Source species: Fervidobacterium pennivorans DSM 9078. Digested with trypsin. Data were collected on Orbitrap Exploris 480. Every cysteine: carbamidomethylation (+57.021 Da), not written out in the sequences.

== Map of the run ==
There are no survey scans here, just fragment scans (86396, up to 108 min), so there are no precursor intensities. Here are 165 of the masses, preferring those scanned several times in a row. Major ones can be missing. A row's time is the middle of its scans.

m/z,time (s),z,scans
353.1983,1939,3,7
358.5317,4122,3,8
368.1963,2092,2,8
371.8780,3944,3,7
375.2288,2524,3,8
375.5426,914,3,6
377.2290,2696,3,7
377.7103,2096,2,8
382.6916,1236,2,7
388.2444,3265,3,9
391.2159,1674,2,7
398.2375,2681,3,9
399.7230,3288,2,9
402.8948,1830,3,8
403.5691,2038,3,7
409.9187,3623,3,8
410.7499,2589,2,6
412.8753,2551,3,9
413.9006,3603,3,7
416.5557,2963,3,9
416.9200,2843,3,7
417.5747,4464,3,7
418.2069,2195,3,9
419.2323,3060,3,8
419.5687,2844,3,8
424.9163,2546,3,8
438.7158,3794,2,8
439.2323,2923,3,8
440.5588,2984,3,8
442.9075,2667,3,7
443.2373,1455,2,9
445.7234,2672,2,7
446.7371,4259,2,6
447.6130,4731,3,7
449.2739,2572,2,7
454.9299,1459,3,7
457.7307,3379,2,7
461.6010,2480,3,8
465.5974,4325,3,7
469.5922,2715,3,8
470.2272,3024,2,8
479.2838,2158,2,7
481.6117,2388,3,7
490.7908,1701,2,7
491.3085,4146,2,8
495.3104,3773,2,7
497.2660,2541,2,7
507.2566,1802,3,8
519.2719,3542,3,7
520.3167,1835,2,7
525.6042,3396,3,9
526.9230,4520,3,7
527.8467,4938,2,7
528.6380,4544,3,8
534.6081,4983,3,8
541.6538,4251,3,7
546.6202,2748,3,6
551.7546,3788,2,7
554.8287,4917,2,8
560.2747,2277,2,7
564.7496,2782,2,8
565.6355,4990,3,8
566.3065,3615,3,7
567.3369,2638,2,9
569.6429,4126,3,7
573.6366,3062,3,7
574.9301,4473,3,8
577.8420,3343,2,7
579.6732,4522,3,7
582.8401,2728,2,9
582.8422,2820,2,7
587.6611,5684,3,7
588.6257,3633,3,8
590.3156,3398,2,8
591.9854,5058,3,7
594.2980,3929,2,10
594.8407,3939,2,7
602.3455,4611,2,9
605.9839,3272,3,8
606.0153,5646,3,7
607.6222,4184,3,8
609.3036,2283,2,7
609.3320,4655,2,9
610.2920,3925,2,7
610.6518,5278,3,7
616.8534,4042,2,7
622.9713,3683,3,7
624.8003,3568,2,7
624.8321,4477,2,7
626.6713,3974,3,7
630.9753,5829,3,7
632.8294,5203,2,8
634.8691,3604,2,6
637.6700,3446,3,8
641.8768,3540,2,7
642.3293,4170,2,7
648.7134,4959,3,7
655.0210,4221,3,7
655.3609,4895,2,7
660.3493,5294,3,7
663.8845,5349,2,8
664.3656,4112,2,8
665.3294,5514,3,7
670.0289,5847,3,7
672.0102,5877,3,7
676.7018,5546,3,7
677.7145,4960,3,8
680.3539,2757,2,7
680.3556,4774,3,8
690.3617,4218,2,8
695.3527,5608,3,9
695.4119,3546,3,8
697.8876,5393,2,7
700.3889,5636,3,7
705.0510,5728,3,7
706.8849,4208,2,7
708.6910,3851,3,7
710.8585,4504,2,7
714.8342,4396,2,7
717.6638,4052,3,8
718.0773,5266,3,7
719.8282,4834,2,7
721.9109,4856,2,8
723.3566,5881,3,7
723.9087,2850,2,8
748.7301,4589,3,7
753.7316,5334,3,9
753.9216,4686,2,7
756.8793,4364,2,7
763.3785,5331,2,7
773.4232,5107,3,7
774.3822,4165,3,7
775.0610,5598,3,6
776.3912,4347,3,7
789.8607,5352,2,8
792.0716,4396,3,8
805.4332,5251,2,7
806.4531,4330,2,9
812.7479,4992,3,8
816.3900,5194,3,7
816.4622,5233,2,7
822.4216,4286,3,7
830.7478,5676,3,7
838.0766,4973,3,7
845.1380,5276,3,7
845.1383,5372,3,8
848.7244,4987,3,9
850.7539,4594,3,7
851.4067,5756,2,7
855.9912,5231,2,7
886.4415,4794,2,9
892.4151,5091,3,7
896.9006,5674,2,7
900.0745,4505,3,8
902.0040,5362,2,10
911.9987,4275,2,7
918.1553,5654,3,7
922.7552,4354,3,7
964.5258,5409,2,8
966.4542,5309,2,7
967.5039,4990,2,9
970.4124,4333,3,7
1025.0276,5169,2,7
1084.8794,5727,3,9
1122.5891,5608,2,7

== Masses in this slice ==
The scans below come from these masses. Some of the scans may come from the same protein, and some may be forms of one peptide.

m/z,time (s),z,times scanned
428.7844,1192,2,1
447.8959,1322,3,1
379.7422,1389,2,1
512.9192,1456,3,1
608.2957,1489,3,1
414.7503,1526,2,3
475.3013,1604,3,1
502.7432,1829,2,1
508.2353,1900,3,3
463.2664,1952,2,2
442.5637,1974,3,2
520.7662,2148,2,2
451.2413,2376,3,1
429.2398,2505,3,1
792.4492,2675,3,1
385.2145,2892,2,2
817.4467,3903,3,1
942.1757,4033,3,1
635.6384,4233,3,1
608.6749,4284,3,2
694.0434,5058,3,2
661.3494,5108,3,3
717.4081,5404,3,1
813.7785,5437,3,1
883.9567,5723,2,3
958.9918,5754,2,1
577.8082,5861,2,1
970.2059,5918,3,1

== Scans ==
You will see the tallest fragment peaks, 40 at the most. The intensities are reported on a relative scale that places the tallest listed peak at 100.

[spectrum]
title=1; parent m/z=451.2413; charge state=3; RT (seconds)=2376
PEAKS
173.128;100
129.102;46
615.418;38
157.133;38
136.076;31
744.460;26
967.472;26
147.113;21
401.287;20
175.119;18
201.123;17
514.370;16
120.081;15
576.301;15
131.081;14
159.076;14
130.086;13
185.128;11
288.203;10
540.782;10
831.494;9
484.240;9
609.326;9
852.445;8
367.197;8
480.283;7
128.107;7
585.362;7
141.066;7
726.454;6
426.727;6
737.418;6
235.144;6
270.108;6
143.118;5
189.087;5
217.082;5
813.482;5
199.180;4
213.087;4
Assignment: TVALDDKELGYK
Probability: 99%
Other possibilities: -
Protein: Uncharacterized protein involved in exopolysaccharide biosynthesis (Ferpe_0101, H9U9S0)
Annotation: 129.10 y1-H2O, 130.09 y1-NH3, 136.08 immonium Y, 147.11 y1, 157.13 AL-CO internal, 173.13 a2, 185.13 AL internal, 201.12 b2, 367.20 y3, 426.73 y7 2+, 480.28 y4, 484.24 y8 2+, 540.78 y9 2+, 576.30 y10 2+, 609.33 y5, 737.42 y6, 852.45 y7, 967.47 y8

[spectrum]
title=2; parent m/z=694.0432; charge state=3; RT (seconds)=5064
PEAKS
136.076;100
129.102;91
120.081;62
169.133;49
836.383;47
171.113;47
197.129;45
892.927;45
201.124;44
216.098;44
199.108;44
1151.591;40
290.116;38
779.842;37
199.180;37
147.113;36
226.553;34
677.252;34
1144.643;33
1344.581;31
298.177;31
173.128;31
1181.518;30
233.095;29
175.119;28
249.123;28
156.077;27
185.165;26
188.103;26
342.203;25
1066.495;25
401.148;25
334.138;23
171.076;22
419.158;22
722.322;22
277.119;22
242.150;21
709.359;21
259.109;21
Assignment: NTSLISLTVALDDKELGYK
Probability: 60%
Other possibilities: -
Protein: Uncharacterized protein involved in exopolysaccharide biosynthesis (Ferpe_0101, H9U9S0), if the peptide is right
Annotation: 129.10 y1-H2O, 136.08 immonium Y, 147.11 y1, 188.10 a2, 216.10 b2, 1151.59 y10

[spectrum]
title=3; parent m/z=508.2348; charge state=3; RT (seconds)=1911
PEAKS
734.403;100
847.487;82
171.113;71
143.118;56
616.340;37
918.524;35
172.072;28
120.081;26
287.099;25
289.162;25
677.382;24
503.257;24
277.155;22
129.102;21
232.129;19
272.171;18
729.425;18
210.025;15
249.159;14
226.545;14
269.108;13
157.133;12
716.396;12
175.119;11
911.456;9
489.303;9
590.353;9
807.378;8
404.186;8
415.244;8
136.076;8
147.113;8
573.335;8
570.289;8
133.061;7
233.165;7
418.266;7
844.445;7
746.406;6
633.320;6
Assignment: LFGNNFSHEESNK
Probability: 60%
Other possibilities: -
Protein: Uncharacterized protein involved in exopolysaccharide biosynthesis (Ferpe_0101, H9U9S0), if the peptide is right
Annotation: 120.08 immonium F, 129.10 y1-H2O, 147.11 y1, 233.17 a2
Probably co-isolated: NGDILVDNR, 2+, precursor 508.26. Ions: 172.07 b2, 175.12 y1, 287.10 b3, 289.16 y2, 404.19 y3, 503.26 y4, 616.34 y5, 729.43 y6

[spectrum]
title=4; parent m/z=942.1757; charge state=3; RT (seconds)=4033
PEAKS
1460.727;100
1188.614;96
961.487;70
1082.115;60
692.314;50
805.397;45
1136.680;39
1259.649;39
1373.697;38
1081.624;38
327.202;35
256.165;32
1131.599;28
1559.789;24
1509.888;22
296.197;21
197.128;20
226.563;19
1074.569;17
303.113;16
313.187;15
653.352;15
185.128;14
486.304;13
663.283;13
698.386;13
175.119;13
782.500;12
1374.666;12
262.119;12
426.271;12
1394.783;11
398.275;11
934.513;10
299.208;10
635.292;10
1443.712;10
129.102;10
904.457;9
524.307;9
Assignment: GMNFNVPVVIDEPYIPEKPAKPNKK
Probability: 90%
Other possibilities: -
Protein: Uncharacterized protein involved in exopolysaccharide biosynthesis (Ferpe_0101, H9U9S0)
Annotation: 129.10 y1-H2O, 303.11 b3, 486.30 y4, 663.28 b6, 782.50 y7, 1081.62 y19 2+, 1136.68 y10, 1509.89 y13

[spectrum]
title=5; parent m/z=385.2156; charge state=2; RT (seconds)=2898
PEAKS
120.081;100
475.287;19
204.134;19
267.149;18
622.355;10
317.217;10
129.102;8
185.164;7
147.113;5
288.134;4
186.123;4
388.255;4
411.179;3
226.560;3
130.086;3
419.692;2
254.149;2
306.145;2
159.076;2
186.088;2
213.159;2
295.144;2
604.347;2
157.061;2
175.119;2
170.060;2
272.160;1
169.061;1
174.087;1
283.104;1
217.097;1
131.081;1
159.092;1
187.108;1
Assignment: FFSALGK
Probability: 99%
Other possibilities: -
Protein: Uncharacterized protein involved in exopolysaccharide biosynthesis (Ferpe_0101, H9U9S0)
Annotation: 120.08 immonium F, 129.10 y1-H2O, 130.09 y1-NH3, 131.08 SA-CO internal, 147.11 y1, 159.08 SA internal, 186.12 y2-H2O, 187.11 y2-NH3, 204.13 y2, 254.15 SAL-H2O internal, 267.15 a2, 272.16 SAL internal, 288.13 FSA-H2O internal, 295.14 b2, 306.15 FSA internal, 317.22 y3, 388.26 y4, 475.29 y5, 604.35 y6-H2O, 622.36 y6

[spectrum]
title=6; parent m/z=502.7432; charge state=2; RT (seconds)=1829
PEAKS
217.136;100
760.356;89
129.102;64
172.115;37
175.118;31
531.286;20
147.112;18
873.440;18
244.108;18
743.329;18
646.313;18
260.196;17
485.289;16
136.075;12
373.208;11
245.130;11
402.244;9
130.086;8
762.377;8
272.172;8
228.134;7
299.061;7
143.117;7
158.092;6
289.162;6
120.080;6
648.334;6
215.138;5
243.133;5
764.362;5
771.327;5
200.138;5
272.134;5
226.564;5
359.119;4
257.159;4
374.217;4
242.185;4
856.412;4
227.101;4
Assignment: MINDELNR
Probability: 99%
Other possibilities: -
Protein: Uncharacterized protein involved in exopolysaccharide biosynthesis (Ferpe_0101, H9U9S0)
Annotation: 158.09 y1-NH3, 175.12 y1, 200.14 IN-CO internal, 215.14 EL-CO internal, 217.14 a2, 228.13 IN internal, 243.13 EL internal, 245.13 b2, 272.13 y2-NH3, 289.16 y2, 359.12 NDE internal, 402.24 y3, 531.29 y4, 646.31 y5, 743.33 y6-NH3, 760.36 y6, 856.41 y7-NH3, 873.44 y7

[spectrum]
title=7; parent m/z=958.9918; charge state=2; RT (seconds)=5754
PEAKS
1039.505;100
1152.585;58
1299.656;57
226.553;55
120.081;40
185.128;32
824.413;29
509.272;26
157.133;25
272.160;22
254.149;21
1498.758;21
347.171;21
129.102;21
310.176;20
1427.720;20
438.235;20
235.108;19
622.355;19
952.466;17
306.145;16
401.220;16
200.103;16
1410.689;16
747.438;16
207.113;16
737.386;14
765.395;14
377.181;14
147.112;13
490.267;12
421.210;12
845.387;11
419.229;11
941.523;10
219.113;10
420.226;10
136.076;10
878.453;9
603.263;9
Assignment: ALSFAQFISQSDLAQYK
Probability: 99%
Other possibilities: -
Protein: Uncharacterized protein involved in exopolysaccharide biosynthesis (Ferpe_0101, H9U9S0)
Annotation: 120.08 immonium F, 129.10 y1-H2O, 136.08 immonium Y, 147.11 y1, 157.13 a2, 185.13 b2, 200.10 AQ internal, 207.11 SF-CO internal, 219.11 FA internal, 235.11 SF internal, 254.15 b3-H2O, 272.16 b3, 306.15 SFA internal, 310.18 y2, 347.17 FAQ internal, 401.22 b4-H2O, 419.23 b4, 420.23 y3-H2O, 421.21 y3-NH3, 438.24 y3, 490.27 b5, 509.27 y4, 622.36 y5, 737.39 y6, 765.40 b7, 824.41 y7, 952.47 y8, 1039.51 y9, 1152.59 y10, 1299.66 y11, 1410.69 y12-NH3, 1427.72 y12, 1498.76 y13

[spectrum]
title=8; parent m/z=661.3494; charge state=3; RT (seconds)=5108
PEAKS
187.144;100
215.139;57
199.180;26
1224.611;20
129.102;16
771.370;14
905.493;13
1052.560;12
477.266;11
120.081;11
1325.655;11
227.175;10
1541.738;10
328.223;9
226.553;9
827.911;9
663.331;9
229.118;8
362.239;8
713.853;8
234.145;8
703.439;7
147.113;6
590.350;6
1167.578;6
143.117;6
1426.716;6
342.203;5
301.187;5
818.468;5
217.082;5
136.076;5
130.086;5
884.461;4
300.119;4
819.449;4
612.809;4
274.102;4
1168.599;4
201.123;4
Assignment: TLIIDTTGDFSDLIDKSK
Probability: 99%
Other possibilities: -
Protein: Uncharacterized protein involved in exopolysaccharide biosynthesis (Ferpe_0101, H9U9S0)
Annotation: 120.08 immonium F, 129.10 y1-H2O, 130.09 y1-NH3, 147.11 y1, 187.14 a2, 199.18 LI-CO internal, 201.12 ID-CO internal, 215.14 b2, 217.08 DT internal, 227.18 LI internal, 229.12 ID internal, 234.15 y2, 274.10 TGD internal, 328.22 b3, 342.20 IID internal, 362.24 y3, 477.27 y4, 590.35 y5, 612.81 y11 2+, 663.33 y12 2+, 703.44 y6, 713.85 y13 2+, 771.37 y14 2+, 818.47 y7, 827.91 y15 2+, 884.46 y16 2+, 905.49 y8, 1052.56 y9, 1167.58 y10, 1224.61 y11, 1325.66 y12, 1426.72 y13, 1541.74 y14

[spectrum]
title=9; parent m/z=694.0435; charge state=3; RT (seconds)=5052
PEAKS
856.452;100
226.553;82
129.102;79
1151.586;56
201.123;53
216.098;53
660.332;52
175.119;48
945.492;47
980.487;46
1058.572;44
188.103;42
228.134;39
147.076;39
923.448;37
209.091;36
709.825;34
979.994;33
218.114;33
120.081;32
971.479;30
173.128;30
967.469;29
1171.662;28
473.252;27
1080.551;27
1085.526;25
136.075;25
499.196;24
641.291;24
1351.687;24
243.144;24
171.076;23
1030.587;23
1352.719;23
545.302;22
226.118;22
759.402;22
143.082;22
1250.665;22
Assignment: NTSLISLTVALDDKELGYK
Probability: 90%
Other possibilities: -
Protein: Uncharacterized protein involved in exopolysaccharide biosynthesis (Ferpe_0101, H9U9S0)
Annotation: 129.10 y1-H2O, 136.08 immonium Y, 147.08 y2-NH3 2+, 188.10 a2, 216.10 b2, 967.47 y8, 1080.55 y9, 1151.59 y10, 1250.67 y11, 1351.69 y12

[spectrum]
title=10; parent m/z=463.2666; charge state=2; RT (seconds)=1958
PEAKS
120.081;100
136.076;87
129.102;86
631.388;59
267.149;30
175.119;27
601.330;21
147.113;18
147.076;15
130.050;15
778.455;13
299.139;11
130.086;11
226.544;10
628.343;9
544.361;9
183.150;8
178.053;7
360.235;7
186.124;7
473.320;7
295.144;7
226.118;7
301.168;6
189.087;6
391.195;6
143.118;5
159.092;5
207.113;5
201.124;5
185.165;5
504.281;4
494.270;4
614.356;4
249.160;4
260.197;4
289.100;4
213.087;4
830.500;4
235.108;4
Against scan 5, the neutral mass is about 156.10 Da heavier. Shared peaks include that scan's b2. Moved by the same mass: scan 5's y2 to 360.24 (y3 here), y3 to 473.32 (y4 here), y4 to 544.36 (y5 here), y5 to 631.39 (y6 here), y6 to 778.46 (y7 here).
Assignment: FFSALGKR
Probability: 99%
Other possibilities: -
Protein: Uncharacterized protein involved in exopolysaccharide biosynthesis (Ferpe_0101, H9U9S0)
Annotation: 120.08 immonium F, 175.12 y1, 186.12 GK internal, 207.11 FS-CO internal, 235.11 FS internal, 267.15 a2, 295.14 b2, 360.24 y3, 473.32 y4, 544.36 y5, 614.36 y6-NH3, 631.39 y6, 778.46 y7

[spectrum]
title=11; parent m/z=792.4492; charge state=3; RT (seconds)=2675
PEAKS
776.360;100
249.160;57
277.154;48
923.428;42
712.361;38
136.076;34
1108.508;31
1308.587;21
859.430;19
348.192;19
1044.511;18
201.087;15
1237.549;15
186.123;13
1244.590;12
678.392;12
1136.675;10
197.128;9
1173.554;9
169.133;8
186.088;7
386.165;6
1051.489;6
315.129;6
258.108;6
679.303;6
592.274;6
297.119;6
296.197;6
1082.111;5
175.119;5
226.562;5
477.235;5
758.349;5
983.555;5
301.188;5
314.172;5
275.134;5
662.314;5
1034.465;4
Assignment: NVPVVIDEPYIPEKPAKPNKK
Probability: 45%
Other possibilities: -
Protein: Uncharacterized protein involved in exopolysaccharide biosynthesis (Ferpe_0101, H9U9S0), if the peptide is right
Annotation: 136.08 immonium Y, 186.12 a2, 983.56 y17 2+, 1136.68 y10

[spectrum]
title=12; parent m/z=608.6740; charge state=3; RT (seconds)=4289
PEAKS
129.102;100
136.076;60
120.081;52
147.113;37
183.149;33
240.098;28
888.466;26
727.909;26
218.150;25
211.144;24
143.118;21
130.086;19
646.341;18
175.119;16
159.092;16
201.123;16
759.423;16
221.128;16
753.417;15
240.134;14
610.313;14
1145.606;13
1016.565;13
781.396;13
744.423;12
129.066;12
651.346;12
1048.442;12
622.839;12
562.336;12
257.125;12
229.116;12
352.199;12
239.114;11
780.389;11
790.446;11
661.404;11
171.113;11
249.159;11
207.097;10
Assignment: QQLPIVEKELAEVEAK
Probability: 99%
Other possibilities: -
Protein: Uncharacterized protein involved in exopolysaccharide biosynthesis (Ferpe_0101, H9U9S0)
Annotation: 129.10 y1-H2O, 130.09 y1-NH3, 147.11 y1, 201.12 y2-NH3, 218.15 y2, 239.11 b2-H2O, 240.10 b2-NH3, 257.13 b2, 352.20 b3-H2O, 562.34 b5-H2O, 622.84 y11 2+, 646.34 y6, 661.40 b6-H2O, 727.91 y13 2+, 759.42 y7, 790.45 b7-H2O, 888.47 y8, 1016.57 y9, 1145.61 y10

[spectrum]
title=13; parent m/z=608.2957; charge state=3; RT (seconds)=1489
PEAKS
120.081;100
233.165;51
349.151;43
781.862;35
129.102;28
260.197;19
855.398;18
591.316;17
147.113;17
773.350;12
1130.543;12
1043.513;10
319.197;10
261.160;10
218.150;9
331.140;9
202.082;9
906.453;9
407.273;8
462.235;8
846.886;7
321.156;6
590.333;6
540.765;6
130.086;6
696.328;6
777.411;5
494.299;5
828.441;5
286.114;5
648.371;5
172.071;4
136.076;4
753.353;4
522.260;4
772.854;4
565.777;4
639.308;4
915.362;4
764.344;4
Assignment: LFGNNFSHEESNKTAK
Probability: 99%
Other possibilities: -
Protein: Uncharacterized protein involved in exopolysaccharide biosynthesis (Ferpe_0101, H9U9S0)
Annotation: 120.08 immonium F, 129.10 y1-H2O, 130.09 y1-NH3, 147.11 y1, 172.07 GN internal, 202.08 SN internal, 218.15 y2, 233.17 a2, 261.16 b2, 286.11 GNN internal, 319.20 y3, 331.14 NFS-H2O internal, 349.15 NFS internal, 522.26 y9 2+, 565.78 y10 2+, 639.31 y11 2+, 648.37 y6, 696.33 y12 2+, 753.35 y13 2+, 772.85 y14-H2O 2+, 773.35 y14-NH3 2+, 777.41 y7, 781.86 y14 2+, 846.89 y15-NH3 2+, 855.40 y15 2+, 906.45 y8, 1043.51 y9, 1130.54 y10

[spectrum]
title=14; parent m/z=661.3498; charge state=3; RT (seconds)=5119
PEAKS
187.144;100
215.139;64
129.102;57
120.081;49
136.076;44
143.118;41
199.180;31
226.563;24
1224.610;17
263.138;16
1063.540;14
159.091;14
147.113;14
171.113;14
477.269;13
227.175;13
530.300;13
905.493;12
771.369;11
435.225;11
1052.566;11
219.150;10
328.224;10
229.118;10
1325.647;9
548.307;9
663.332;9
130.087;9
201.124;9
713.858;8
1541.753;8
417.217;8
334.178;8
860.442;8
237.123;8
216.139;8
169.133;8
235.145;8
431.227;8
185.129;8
The same precursor as scan 8 and at about the same time. Recurring here: scan 8's y4, y8, y9, y11, y12, y12 2+, y13 2+ and y14 2+.
Assignment: TLIIDTTGDFSDLIDKSK
Probability: 99%
Other possibilities: -
Protein: Uncharacterized protein involved in exopolysaccharide biosynthesis (Ferpe_0101, H9U9S0)
Annotation: 120.08 immonium F, 129.10 y1-H2O, 130.09 y1-NH3, 147.11 y1, 187.14 a2, 199.18 LI-CO internal, 201.12 ID-CO internal, 215.14 b2, 227.18 LI internal, 229.12 ID internal, 328.22 b3, 477.27 y4, 663.33 y12 2+, 713.86 y13 2+, 771.37 y14 2+, 905.49 y8, 1052.57 y9, 1224.61 y11, 1325.65 y12

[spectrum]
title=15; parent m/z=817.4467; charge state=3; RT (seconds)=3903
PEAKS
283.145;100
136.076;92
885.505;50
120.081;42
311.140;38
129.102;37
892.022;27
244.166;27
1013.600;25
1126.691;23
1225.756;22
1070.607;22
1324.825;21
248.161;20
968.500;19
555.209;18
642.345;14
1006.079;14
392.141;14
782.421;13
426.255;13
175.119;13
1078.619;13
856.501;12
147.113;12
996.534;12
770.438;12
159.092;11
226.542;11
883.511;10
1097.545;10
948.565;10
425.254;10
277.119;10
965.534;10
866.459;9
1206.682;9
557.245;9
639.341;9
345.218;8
Assignment: YFEDIANSSVVVIKPSISEKPK
Probability: 99%
Other possibilities: -
Protein: Uncharacterized protein involved in exopolysaccharide biosynthesis (Ferpe_0101, H9U9S0)
Annotation: 120.08 immonium F, 129.10 y1-H2O, 136.08 immonium Y, 147.11 y1, 244.17 y2, 277.12 FE internal, 283.15 a2, 311.14 b2, 555.21 b4, 642.35 PSISEK internal, 770.44 y7-H2O, 856.50 y16 2+, 866.46 b16-H2O 2+, 883.51 y17-NH3 2+, 885.51 y8, 892.02 y17 2+, 948.57 y18 2+, 1006.08 y19 2+, 1013.60 y9, 1070.61 y20 2+, 1126.69 y10, 1225.76 y11, 1324.83 y12

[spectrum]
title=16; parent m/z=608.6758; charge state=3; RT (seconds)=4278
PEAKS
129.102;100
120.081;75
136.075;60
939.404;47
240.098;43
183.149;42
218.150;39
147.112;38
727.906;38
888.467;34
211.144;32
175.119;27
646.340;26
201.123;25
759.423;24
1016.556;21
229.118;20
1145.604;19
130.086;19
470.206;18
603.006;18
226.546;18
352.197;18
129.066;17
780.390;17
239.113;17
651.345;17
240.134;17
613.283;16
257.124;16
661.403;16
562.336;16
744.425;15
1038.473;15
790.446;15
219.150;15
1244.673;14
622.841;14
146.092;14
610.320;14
Same precursor as scan 12 and at about the same time. Recurring here: that scan's y2, y6, y7, y8, y9, y10, y11 2+ and y13 2+.
Assignment: QQLPIVEKELAEVEAK
Probability: 99%
Other possibilities: -
Protein: Uncharacterized protein involved in exopolysaccharide biosynthesis (Ferpe_0101, H9U9S0)
Annotation: 129.10 y1-H2O, 130.09 y1-NH3, 147.11 y1, 183.15 LP-CO internal, 201.12 y2-NH3, 211.14 LP internal, 218.15 y2, 229.12 VE internal, 239.11 b2-H2O, 240.10 b2-NH3, 257.12 b2, 352.20 b3-H2O, 562.34 b5-H2O, 622.84 y11 2+, 646.34 y6, 661.40 b6-H2O, 727.91 y13 2+, 759.42 y7, 790.45 b7-H2O, 888.47 y8, 1016.56 y9, 1145.60 y10, 1244.67 y11

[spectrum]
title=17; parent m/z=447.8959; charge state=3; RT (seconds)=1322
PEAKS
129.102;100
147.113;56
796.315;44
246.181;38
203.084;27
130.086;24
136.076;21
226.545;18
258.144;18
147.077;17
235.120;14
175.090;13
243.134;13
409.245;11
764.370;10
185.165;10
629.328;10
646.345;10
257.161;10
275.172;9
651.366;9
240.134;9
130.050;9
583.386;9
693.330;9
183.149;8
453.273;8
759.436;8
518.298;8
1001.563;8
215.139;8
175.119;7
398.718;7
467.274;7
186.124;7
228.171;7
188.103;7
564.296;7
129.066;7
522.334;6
Assignment: NTEAM[Oxidation]KELYVK
Probability: 99%
Other possibilities: -
Protein: Uncharacterized protein involved in exopolysaccharide biosynthesis (Ferpe_0101, H9U9S0)
Annotation: 129.10 y1-H2O, 130.09 y1-NH3, 136.08 immonium Y, 147.11 y1, 188.10 a2, 228.17 y2-H2O, 246.18 y2, 409.25 y3, 522.33 y4, 651.37 y5

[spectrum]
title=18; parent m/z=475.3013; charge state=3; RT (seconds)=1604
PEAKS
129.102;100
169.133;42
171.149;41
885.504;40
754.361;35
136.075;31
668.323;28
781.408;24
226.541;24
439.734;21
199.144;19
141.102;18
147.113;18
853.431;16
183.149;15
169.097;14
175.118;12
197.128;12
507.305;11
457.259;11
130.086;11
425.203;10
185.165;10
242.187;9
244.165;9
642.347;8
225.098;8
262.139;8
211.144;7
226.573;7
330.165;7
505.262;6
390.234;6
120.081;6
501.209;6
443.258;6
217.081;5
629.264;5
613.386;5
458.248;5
Against scan 15, this peptide measures about 1026.44 Da lighter. Recurring here: scan 15's y1, y2 and y8.
Assignment: VVVIKPSISEKPK
Probability: 90%
Other possibilities: -
Protein: Uncharacterized protein involved in exopolysaccharide biosynthesis (Ferpe_0101, H9U9S0)
Annotation: 129.10 y1-H2O, 130.09 y1-NH3, 147.11 y1, 171.15 a2, 199.14 b2, 244.17 y2, 330.17 ISE internal, 443.26 y8 2+, 507.31 y9 2+, 642.35 PSISEK internal, 885.50 y8

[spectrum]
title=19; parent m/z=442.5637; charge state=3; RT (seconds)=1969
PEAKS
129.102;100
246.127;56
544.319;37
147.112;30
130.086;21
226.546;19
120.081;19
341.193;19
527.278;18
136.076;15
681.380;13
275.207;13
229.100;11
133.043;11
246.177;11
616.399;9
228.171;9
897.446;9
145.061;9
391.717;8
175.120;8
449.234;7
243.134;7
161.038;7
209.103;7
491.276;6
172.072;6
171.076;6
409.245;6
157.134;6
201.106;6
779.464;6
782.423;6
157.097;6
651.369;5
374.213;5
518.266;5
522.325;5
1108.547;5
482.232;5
Compared with scan 17, the neutral mass is about 16.00 Da lighter. Recurring here: scan 17's y1, y2, y3, y4 and y5.
Assignment: NTEAMKELYVK
Probability: 99%
Other possibilities: -
Protein: Uncharacterized protein involved in exopolysaccharide biosynthesis (Ferpe_0101, H9U9S0)
Annotation: 129.10 y1-H2O, 130.09 y1-NH3, 136.08 immonium Y, 147.11 y1, 228.17 y2-H2O, 246.18 y2, 409.25 y3, 491.28 y8 2+, 522.33 y4, 651.37 y5, 779.46 y6
Probably co-isolated: CIGVDTHGLAQR, 3+, precursor 442.89. Ions: 175.12 y1, 374.21 y3, 544.32 y5, 681.38 y6, 782.42 y7, 897.45 y8

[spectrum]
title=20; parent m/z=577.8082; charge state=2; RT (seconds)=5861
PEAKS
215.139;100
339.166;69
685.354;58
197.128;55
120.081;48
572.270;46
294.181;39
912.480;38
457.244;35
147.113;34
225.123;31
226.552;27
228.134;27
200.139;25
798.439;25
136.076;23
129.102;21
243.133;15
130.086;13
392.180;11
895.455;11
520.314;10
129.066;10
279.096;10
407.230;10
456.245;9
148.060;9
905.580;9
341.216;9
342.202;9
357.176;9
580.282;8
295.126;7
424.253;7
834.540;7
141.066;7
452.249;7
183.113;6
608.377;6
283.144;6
Assignment: ELNLLDYFK
Probability: 99%
Other possibilities: -
Protein: Uncharacterized protein involved in exopolysaccharide biosynthesis (Ferpe_0101, H9U9S0)
Annotation: 120.08 immonium F, 129.10 y1-H2O, 130.09 y1-NH3, 136.08 immonium Y, 147.11 y1, 200.14 LN-CO internal, 215.14 a2, 225.12 b2-H2O, 228.13 LN internal, 243.13 b2, 279.10 DY internal, 294.18 y2, 339.17 b3-H2O, 341.22 LNL internal, 342.20 LLD internal, 357.18 b3, 392.18 LDY internal, 452.25 b4-H2O, 456.25 NLLD internal, 457.24 y3, 572.27 y4, 685.35 y5, 798.44 y6, 895.46 y7-NH3, 912.48 y7

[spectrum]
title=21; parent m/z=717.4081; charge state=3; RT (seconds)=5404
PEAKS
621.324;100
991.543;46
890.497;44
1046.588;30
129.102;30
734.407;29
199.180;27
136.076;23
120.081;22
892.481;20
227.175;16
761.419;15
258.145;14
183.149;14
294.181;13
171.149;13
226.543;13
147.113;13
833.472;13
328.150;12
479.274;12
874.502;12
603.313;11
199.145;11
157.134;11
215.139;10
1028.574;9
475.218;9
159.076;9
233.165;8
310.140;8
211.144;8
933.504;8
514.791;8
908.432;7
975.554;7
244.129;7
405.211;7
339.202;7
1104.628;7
Assignment: ILDKYQLTAITGVIPTEFK
Probability: 99%
Other possibilities: -
Protein: Uncharacterized protein involved in exopolysaccharide biosynthesis (Ferpe_0101, H9U9S0)
Annotation: 120.08 immonium F, 129.10 y1-H2O, 136.08 immonium Y, 147.11 y1, 159.08 TG internal, 183.15 IP-CO internal, 199.18 a2, 211.14 IP internal, 215.14 LT internal, 227.18 b2, 244.13 DK internal, 258.15 TGV internal, 294.18 y2, 310.14 PTE-H2O internal, 328.15 PTE internal, 405.21 y3-H2O, 475.22 PTEF internal, 479.27 b8-H2O 2+, 514.79 b9-H2O 2+, 603.31 y5-H2O, 621.32 y5, 734.41 y6, 761.42 b6, 833.47 y7, 874.50 b7, 890.50 y8, 975.55 b8, 991.54 y9, 1028.57 b9-H2O, 1046.59 b9, 1104.63 y10

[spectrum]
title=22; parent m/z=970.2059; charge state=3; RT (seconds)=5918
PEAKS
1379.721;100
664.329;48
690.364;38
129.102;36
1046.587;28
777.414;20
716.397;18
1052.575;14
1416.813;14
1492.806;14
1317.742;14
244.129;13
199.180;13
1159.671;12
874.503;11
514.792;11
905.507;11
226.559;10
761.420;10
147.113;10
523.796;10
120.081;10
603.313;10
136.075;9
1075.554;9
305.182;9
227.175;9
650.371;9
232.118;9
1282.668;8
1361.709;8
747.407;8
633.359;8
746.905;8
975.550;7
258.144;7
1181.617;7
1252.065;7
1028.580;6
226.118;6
Against scan 21, this peptide measures about 758.39 Da heavier. Recurring here: that scan's b2, b6, b7, b8, b9 and y1. Shifted by that mass: that scan's y2 to 1052.58 (y9 here), y5 to 1379.72 (y12 here), y6 to 1492.81 (y13 here).
Assignment: ILDKYQLTAITGVIPTEFKLPFDSAK
Probability: 99%
Other possibilities: -
Protein: Uncharacterized protein involved in exopolysaccharide biosynthesis (Ferpe_0101, H9U9S0)
Annotation: 120.08 immonium F, 129.10 y1-H2O, 136.08 immonium Y, 147.11 y1, 199.18 a2, 227.18 b2, 244.13 DK internal, 258.14 TGV internal, 305.18 y3, 514.79 b9-H2O 2+, 523.80 b9 2+, 603.31 PTEFK internal, 633.36 b5, 650.37 b12-H2O 2+, 664.33 y6, 690.36 y12 2+, 716.40 PTEFKL internal, 746.91 y13 2+, 747.41 y13 2+ isotope, 761.42 b6, 777.41 y7, 874.50 b7, 905.51 y8, 975.55 b8, 1028.58 b9-H2O, 1046.59 b9, 1052.58 y9, 1159.67 b10, 1181.62 y10, 1282.67 y11, 1317.74 b12, 1361.71 y12-H2O, 1379.72 y12, 1416.81 b13, 1492.81 y13

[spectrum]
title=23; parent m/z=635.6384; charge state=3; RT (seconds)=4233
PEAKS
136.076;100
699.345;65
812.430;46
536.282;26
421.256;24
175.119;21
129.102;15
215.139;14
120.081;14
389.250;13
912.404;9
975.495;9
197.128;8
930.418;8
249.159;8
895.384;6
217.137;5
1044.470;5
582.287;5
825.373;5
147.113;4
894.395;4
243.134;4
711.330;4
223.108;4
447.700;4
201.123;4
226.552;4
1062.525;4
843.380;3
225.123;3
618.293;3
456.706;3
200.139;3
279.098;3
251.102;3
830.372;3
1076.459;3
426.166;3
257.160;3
Assignment: ELNKDENSYLYDFVR
Probability: 99%
Other possibilities: -
Protein: Uncharacterized protein involved in exopolysaccharide biosynthesis (Ferpe_0101, H9U9S0)
Annotation: 120.08 immonium F, 136.08 immonium Y, 175.12 y1, 215.14 a2, 223.11 SY-CO internal, 225.12 b2-H2O, 243.13 b2, 251.10 SY internal, 257.16 y2-NH3, 279.10 YD internal, 421.26 y3, 426.17 YDF internal, 456.71 b8-H2O 2+, 536.28 y4, 582.29 b5-H2O, 699.35 y5, 711.33 b6-H2O, 812.43 y6, 825.37 b7-H2O, 843.38 b7, 912.40 b8-H2O, 930.42 b8, 975.50 y7, 1062.53 y8, 1076.46 b9-NH3

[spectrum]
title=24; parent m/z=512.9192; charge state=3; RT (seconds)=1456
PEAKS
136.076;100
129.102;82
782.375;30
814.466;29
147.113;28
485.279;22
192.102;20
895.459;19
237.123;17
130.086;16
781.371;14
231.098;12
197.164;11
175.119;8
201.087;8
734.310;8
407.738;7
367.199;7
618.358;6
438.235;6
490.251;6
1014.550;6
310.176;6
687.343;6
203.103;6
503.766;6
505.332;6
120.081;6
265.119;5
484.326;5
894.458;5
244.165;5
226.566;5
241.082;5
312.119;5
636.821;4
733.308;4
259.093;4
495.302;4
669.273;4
Assignment: YTEEAEPVKDVEK
Probability: 99%
Other possibilities: -
Protein: Uncharacterized protein involved in exopolysaccharide biosynthesis (Ferpe_0101, H9U9S0)
Annotation: 129.10 y1-H2O, 130.09 y1-NH3, 136.08 immonium Y, 147.11 y1, 201.09 EA internal, 203.10 TE-CO internal, 231.10 TE internal, 237.12 a2, 241.08 EE-H2O internal, 259.09 EE internal, 265.12 b2, 407.74 y7 2+, 490.25 y4, 636.82 y11 2+, 687.34 y12 2+, 814.47 y7, 1014.55 y9
Probably co-isolated: KILDDAGYK, 2+, precursor 511.78. Ions: 310.18 y2, 367.20 y3, 438.24 y4, 781.37 y7, 894.46 y8

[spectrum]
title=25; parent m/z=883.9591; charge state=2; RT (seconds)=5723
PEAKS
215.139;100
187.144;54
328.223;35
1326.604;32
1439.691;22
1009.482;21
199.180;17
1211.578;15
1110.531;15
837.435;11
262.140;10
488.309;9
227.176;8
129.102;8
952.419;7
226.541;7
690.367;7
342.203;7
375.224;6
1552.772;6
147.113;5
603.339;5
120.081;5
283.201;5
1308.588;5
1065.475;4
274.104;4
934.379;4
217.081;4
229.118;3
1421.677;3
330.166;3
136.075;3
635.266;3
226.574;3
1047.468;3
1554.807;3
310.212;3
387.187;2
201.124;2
Relative to scan 8, the neutral mass is about 215.12 Da lighter. Recurring here: scan 8's b2, b3 and y1. Shifted by that mass: that scan's y4 to 262.14 (y2 here), y5 to 375.22 (y3 here), y6 to 488.31 (y4 here), y7 to 603.34 (y5 here), y8 to 690.37 (y6 here).
Assignment: TLIIDTTGDFSDLIDK
Probability: 99%
Other possibilities: -
Protein: Uncharacterized protein involved in exopolysaccharide biosynthesis (Ferpe_0101, H9U9S0)
Annotation: 120.08 immonium F, 129.10 y1-H2O, 147.11 y1, 187.14 a2, 199.18 LI-CO internal, 201.12 ID-CO internal, 215.14 b2, 217.08 DT internal, 227.18 LI internal, 229.12 ID internal, 262.14 y2, 274.10 TGD internal, 310.21 b3-H2O, 328.22 b3, 330.17 IDT internal, 342.20 IID internal, 375.22 y3, 488.31 y4, 603.34 y5, 690.37 y6, 837.44 y7, 1009.48 y9, 1110.53 y10, 1211.58 y11, 1308.59 y12-H2O, 1326.60 y12, 1421.68 y13-H2O, 1439.69 y13, 1552.77 y14

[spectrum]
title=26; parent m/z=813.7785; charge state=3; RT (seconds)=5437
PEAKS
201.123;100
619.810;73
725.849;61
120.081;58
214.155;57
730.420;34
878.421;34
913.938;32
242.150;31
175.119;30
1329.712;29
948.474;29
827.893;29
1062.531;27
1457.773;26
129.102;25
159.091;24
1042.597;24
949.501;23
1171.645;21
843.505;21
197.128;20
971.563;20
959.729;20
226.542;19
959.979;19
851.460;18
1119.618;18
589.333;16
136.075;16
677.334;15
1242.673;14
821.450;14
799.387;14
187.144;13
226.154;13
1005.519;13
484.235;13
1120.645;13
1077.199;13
Assignment: QIVDTQLAIQSAEAQIAELNKR
Probability: 99%
Other possibilities: -
Protein: Uncharacterized protein involved in exopolysaccharide biosynthesis (Ferpe_0101, H9U9S0)
Annotation: 175.12 y1, 214.16 a2, 242.15 b2, 730.42 y6, 821.45 y15 2+, 843.51 y7, 851.46 b8-H2O, 971.56 y8, 1042.60 y9, 1171.65 y10, 1242.67 y11, 1329.71 y12, 1457.77 y13

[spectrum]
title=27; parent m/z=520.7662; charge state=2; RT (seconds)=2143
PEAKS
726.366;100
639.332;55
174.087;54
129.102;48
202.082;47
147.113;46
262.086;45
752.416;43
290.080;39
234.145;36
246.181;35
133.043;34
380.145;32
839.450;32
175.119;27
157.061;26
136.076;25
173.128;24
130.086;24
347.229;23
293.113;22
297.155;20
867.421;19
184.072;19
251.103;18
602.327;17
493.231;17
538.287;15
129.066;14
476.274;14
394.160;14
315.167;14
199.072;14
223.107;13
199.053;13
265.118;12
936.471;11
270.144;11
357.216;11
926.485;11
Assignment: NSISYELSK
Probability: 99%
Other possibilities: -
Protein: Uncharacterized protein involved in exopolysaccharide biosynthesis (Ferpe_0101, H9U9S0)
Annotation: 129.10 y1-H2O, 130.09 y1-NH3, 136.08 immonium Y, 147.11 y1, 174.09 a2, 184.07 b2-H2O, 202.08 b2, 223.11 SY-CO internal, 234.15 y2, 251.10 SY internal, 265.12 YE-CO internal, 293.11 YE internal, 297.16 b3-H2O, 315.17 b3, 347.23 y3, 380.15 SYE internal, 476.27 y4, 493.23 ISYE internal, 639.33 y5, 726.37 y6, 839.45 y7, 926.49 y8

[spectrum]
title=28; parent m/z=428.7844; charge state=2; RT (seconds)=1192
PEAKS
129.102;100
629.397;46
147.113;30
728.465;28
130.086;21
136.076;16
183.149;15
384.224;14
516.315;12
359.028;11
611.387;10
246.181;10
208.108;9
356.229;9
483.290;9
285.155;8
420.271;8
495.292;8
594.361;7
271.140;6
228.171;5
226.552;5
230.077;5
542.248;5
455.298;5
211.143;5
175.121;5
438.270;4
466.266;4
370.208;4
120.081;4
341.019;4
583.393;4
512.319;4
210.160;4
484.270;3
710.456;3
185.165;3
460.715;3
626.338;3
Assignment: KVLGNVVK
Probability: 99%
Other possibilities: -
Protein: Uncharacterized protein involved in exopolysaccharide biosynthesis (Ferpe_0101, H9U9S0)
Annotation: 129.10 y1-H2O, 130.09 y1-NH3, 147.11 y1, 210.16 b2-H2O, 211.14 b2-NH3, 228.17 b2, 246.18 y2, 271.14 GNV internal, 285.16 LGN internal, 370.21 GNVV internal, 384.22 VLGN internal, 420.27 parent-NH3 2+, 495.29 b5-NH3, 512.32 b5, 516.32 y5, 583.39 a6, 594.36 b6-NH3, 611.39 b6, 629.40 y6, 710.46 b7, 728.47 y7

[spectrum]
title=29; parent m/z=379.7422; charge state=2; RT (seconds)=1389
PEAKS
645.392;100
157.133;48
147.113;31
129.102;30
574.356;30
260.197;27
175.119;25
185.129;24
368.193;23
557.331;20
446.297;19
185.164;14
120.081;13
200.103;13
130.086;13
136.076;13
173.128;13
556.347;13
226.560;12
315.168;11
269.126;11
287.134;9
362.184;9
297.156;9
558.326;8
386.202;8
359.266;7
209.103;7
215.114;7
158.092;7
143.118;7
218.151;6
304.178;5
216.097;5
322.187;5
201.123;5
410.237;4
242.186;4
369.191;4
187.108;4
Assignment: IAQSVIK
Probability: 99%
Other possibilities: -
Protein: Uncharacterized protein involved in exopolysaccharide biosynthesis (Ferpe_0101, H9U9S0)
Annotation: 129.10 y1-H2O, 130.09 y1-NH3, 147.11 y1, 157.13 a2, 185.13 b2, 187.11 SV internal, 200.10 AQ internal, 216.10 QS internal, 242.19 y2-H2O, 260.20 y2, 269.13 AQS-H2O internal, 287.13 AQS internal, 297.16 QSV-H2O internal, 315.17 QSV internal, 359.27 y3, 386.20 AQSV internal, 446.30 y4, 556.35 y5-H2O, 557.33 y5-NH3, 574.36 y5, 645.39 y6

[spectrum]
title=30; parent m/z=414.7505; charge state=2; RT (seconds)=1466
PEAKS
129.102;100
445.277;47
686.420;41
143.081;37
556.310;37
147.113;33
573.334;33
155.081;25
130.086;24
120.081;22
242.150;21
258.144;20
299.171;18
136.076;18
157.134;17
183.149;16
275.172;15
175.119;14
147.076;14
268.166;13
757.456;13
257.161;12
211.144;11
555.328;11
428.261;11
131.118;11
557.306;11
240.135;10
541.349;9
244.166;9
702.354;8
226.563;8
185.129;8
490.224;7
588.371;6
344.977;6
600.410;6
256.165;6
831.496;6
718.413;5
Assignment: AALQGLQK
Probability: 99%
Other possibilities: -
Protein: Uncharacterized protein involved in exopolysaccharide biosynthesis (Ferpe_0101, H9U9S0)
Annotation: 129.10 y1-H2O, 130.09 y1-NH3, 143.08 b2, 147.11 y1, 157.13 AL-CO internal, 185.13 AL internal, 242.15 LQ internal, 256.17 b3, 257.16 y2-H2O, 258.14 y2-NH3, 275.17 y2, 299.17 LQG internal, 445.28 y4, 556.31 y5-NH3, 573.33 y5, 686.42 y6, 757.46 y7

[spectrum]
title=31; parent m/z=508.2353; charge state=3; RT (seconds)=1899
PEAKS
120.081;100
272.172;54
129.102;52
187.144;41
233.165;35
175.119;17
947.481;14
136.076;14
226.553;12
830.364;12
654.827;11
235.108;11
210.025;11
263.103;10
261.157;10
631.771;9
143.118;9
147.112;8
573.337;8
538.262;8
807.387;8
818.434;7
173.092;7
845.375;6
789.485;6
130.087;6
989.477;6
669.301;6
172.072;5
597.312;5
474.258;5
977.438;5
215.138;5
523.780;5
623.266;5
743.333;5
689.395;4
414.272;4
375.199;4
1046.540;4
Relative to scan 13, this peptide measures about 300.18 Da lighter. The peaks in common include scan 13's b2 and y1. Moved by the same mass: scan 13's y9 to 743.33 (y6 here), y10 to 830.36 (y7 here).
Assignment: LFGNNFSHEESNK
Probability: 99%
Other possibilities: -
Protein: Uncharacterized protein involved in exopolysaccharide biosynthesis (Ferpe_0101, H9U9S0)
Annotation: 120.08 immonium F, 129.10 y1-H2O, 130.09 y1-NH3, 147.11 y1, 233.17 a2, 261.16 b2, 623.27 b11-NH3 2+, 631.77 b11 2+, 743.33 y6, 830.36 y7, 977.44 y8

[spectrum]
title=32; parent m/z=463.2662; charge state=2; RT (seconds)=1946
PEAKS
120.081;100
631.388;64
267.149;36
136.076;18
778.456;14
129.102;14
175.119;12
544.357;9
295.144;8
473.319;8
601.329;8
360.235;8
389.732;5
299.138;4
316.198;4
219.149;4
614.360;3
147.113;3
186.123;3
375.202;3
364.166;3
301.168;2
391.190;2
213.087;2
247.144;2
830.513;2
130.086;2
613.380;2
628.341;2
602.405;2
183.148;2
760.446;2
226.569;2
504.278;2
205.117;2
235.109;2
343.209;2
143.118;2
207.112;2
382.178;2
The same precursor as scan 10 and at about the same time. Recurring here: that scan's b2, y1, y3, y4, y5, y6 and y7.
Assignment: FFSALGKR
Probability: 99%
Other possibilities: -
Protein: Uncharacterized protein involved in exopolysaccharide biosynthesis (Ferpe_0101, H9U9S0)
Annotation: 120.08 immonium F, 175.12 y1, 186.12 GK internal, 207.11 FS-CO internal, 235.11 FS internal, 267.15 a2, 295.14 b2, 316.20 y6 2+, 343.21 y3-NH3, 360.24 y3, 364.17 b3-H2O, 382.18 b3, 389.73 y7 2+, 473.32 y4, 544.36 y5, 613.38 y6-H2O, 614.36 y6-NH3, 631.39 y6, 760.45 y7-H2O, 778.46 y7

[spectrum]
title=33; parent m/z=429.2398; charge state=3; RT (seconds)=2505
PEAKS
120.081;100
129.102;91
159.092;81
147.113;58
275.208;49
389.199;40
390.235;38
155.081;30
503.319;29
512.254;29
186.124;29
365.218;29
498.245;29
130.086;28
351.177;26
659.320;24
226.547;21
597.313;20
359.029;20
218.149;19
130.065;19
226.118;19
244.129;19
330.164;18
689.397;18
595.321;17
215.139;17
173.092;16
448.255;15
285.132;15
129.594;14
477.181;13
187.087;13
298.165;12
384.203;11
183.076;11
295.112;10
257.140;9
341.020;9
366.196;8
Assignment: NVHFVWIDKK
Probability: 99%
Other possibilities: -
Protein: Uncharacterized protein involved in exopolysaccharide biosynthesis (Ferpe_0101, H9U9S0)
Annotation: 120.08 immonium F, 129.10 y1-H2O, 129.59 y2-NH3 2+, 130.09 y1-NH3, 147.11 y1, 159.09 immonium W, 186.12 a2, 244.13 DK internal, 257.14 HF-CO internal, 275.21 y2, 285.13 HF internal, 351.18 b3, 384.20 VHF internal, 390.24 y3, 498.25 b4, 503.32 y4, 597.31 b5, 689.40 y5

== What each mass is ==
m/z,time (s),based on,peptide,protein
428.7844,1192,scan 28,KVLGNVVK,Uncharacterized protein involved in exopolysaccharide biosynthesis (H9U9S0)
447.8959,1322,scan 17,NTEAM[Oxidation]KELYVK,Uncharacterized protein involved in exopolysaccharide biosynthesis (H9U9S0)
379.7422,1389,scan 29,IAQSVIK,Uncharacterized protein involved in exopolysaccharide biosynthesis (H9U9S0)
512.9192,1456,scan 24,YTEEAEPVKDVEK,Uncharacterized protein involved in exopolysaccharide biosynthesis (H9U9S0)
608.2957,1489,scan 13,LFGNNFSHEESNKTAK,Uncharacterized protein involved in exopolysaccharide biosynthesis (H9U9S0)
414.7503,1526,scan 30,AALQGLQK,Uncharacterized protein involved in exopolysaccharide biosynthesis (H9U9S0)
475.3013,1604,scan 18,VVVIKPSISEKPK,Uncharacterized protein involved in exopolysaccharide biosynthesis (H9U9S0)
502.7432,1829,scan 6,MINDELNR,Uncharacterized protein involved in exopolysaccharide biosynthesis (H9U9S0)
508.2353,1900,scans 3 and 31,LFGNNFSHEESNK,Uncharacterized protein involved in exopolysaccharide biosynthesis (H9U9S0)
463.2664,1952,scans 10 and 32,FFSALGKR,Uncharacterized protein involved in exopolysaccharide biosynthesis (H9U9S0)
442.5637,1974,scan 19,NTEAMKELYVK,Uncharacterized protein involved in exopolysaccharide biosynthesis (H9U9S0)
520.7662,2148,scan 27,NSISYELSK,Uncharacterized protein involved in exopolysaccharide biosynthesis (H9U9S0)
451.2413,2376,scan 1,TVALDDKELGYK,Uncharacterized protein involved in exopolysaccharide biosynthesis (H9U9S0)
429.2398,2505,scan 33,NVHFVWIDKK,Uncharacterized protein involved in exopolysaccharide biosynthesis (H9U9S0)
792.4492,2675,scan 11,NVPVVIDEPYIPEKPAKPNKK (only a guess),"Uncharacterized protein involved in exopolysaccharide biosynthesis (H9U9S0), if the peptide is right"
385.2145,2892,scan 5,FFSALGK,Uncharacterized protein involved in exopolysaccharide biosynthesis (H9U9S0)
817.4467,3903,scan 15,YFEDIANSSVVVIKPSISEKPK,Uncharacterized protein involved in exopolysaccharide biosynthesis (H9U9S0)
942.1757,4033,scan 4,GMNFNVPVVIDEPYIPEKPAKPNKK,Uncharacterized protein involved in exopolysaccharide biosynthesis (H9U9S0)
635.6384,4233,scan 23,ELNKDENSYLYDFVR,Uncharacterized protein involved in exopolysaccharide biosynthesis (H9U9S0)
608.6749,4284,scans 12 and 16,QQLPIVEKELAEVEAK,Uncharacterized protein involved in exopolysaccharide biosynthesis (H9U9S0)
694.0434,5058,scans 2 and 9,NTSLISLTVALDDKELGYK,Uncharacterized protein involved in exopolysaccharide biosynthesis (H9U9S0)
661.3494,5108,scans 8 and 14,TLIIDTTGDFSDLIDKSK,Uncharacterized protein involved in exopolysaccharide biosynthesis (H9U9S0)
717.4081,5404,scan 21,ILDKYQLTAITGVIPTEFK,Uncharacterized protein involved in exopolysaccharide biosynthesis (H9U9S0)
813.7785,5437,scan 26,QIVDTQLAIQSAEAQIAELNKR,Uncharacterized protein involved in exopolysaccharide biosynthesis (H9U9S0)
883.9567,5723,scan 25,TLIIDTTGDFSDLIDK,Uncharacterized protein involved in exopolysaccharide biosynthesis (H9U9S0)
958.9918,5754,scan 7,ALSFAQFISQSDLAQYK,Uncharacterized protein involved in exopolysaccharide biosynthesis (H9U9S0)
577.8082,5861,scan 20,ELNLLDYFK,Uncharacterized protein involved in exopolysaccharide biosynthesis (H9U9S0)
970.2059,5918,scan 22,ILDKYQLTAITGVIPTEFKLPFDSAK,Uncharacterized protein involved in exopolysaccharide biosynthesis (H9U9S0)

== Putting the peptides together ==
- Scans 1, 4, 5, 6, 7, 8, 9, 10, 12, 13, 14, 15, 16, 17, 18, 19, 20, 21, 22, 23, 24, 25, 26, 27, 28, 29, 30, 31, 32 and 33: 26 peptides of Uncharacterized protein involved in exopolysaccharide biosynthesis (Ferpe_0101, H9U9S0). These scans cover residues 98-114, 146-171, 179-209, 238-259, 300-312, 320-327, 359-366, 415-439, 467-519, 533-584, 634-655 and 664-673 of its 673 residues. Scans 2, 3 and 11 may belong here too.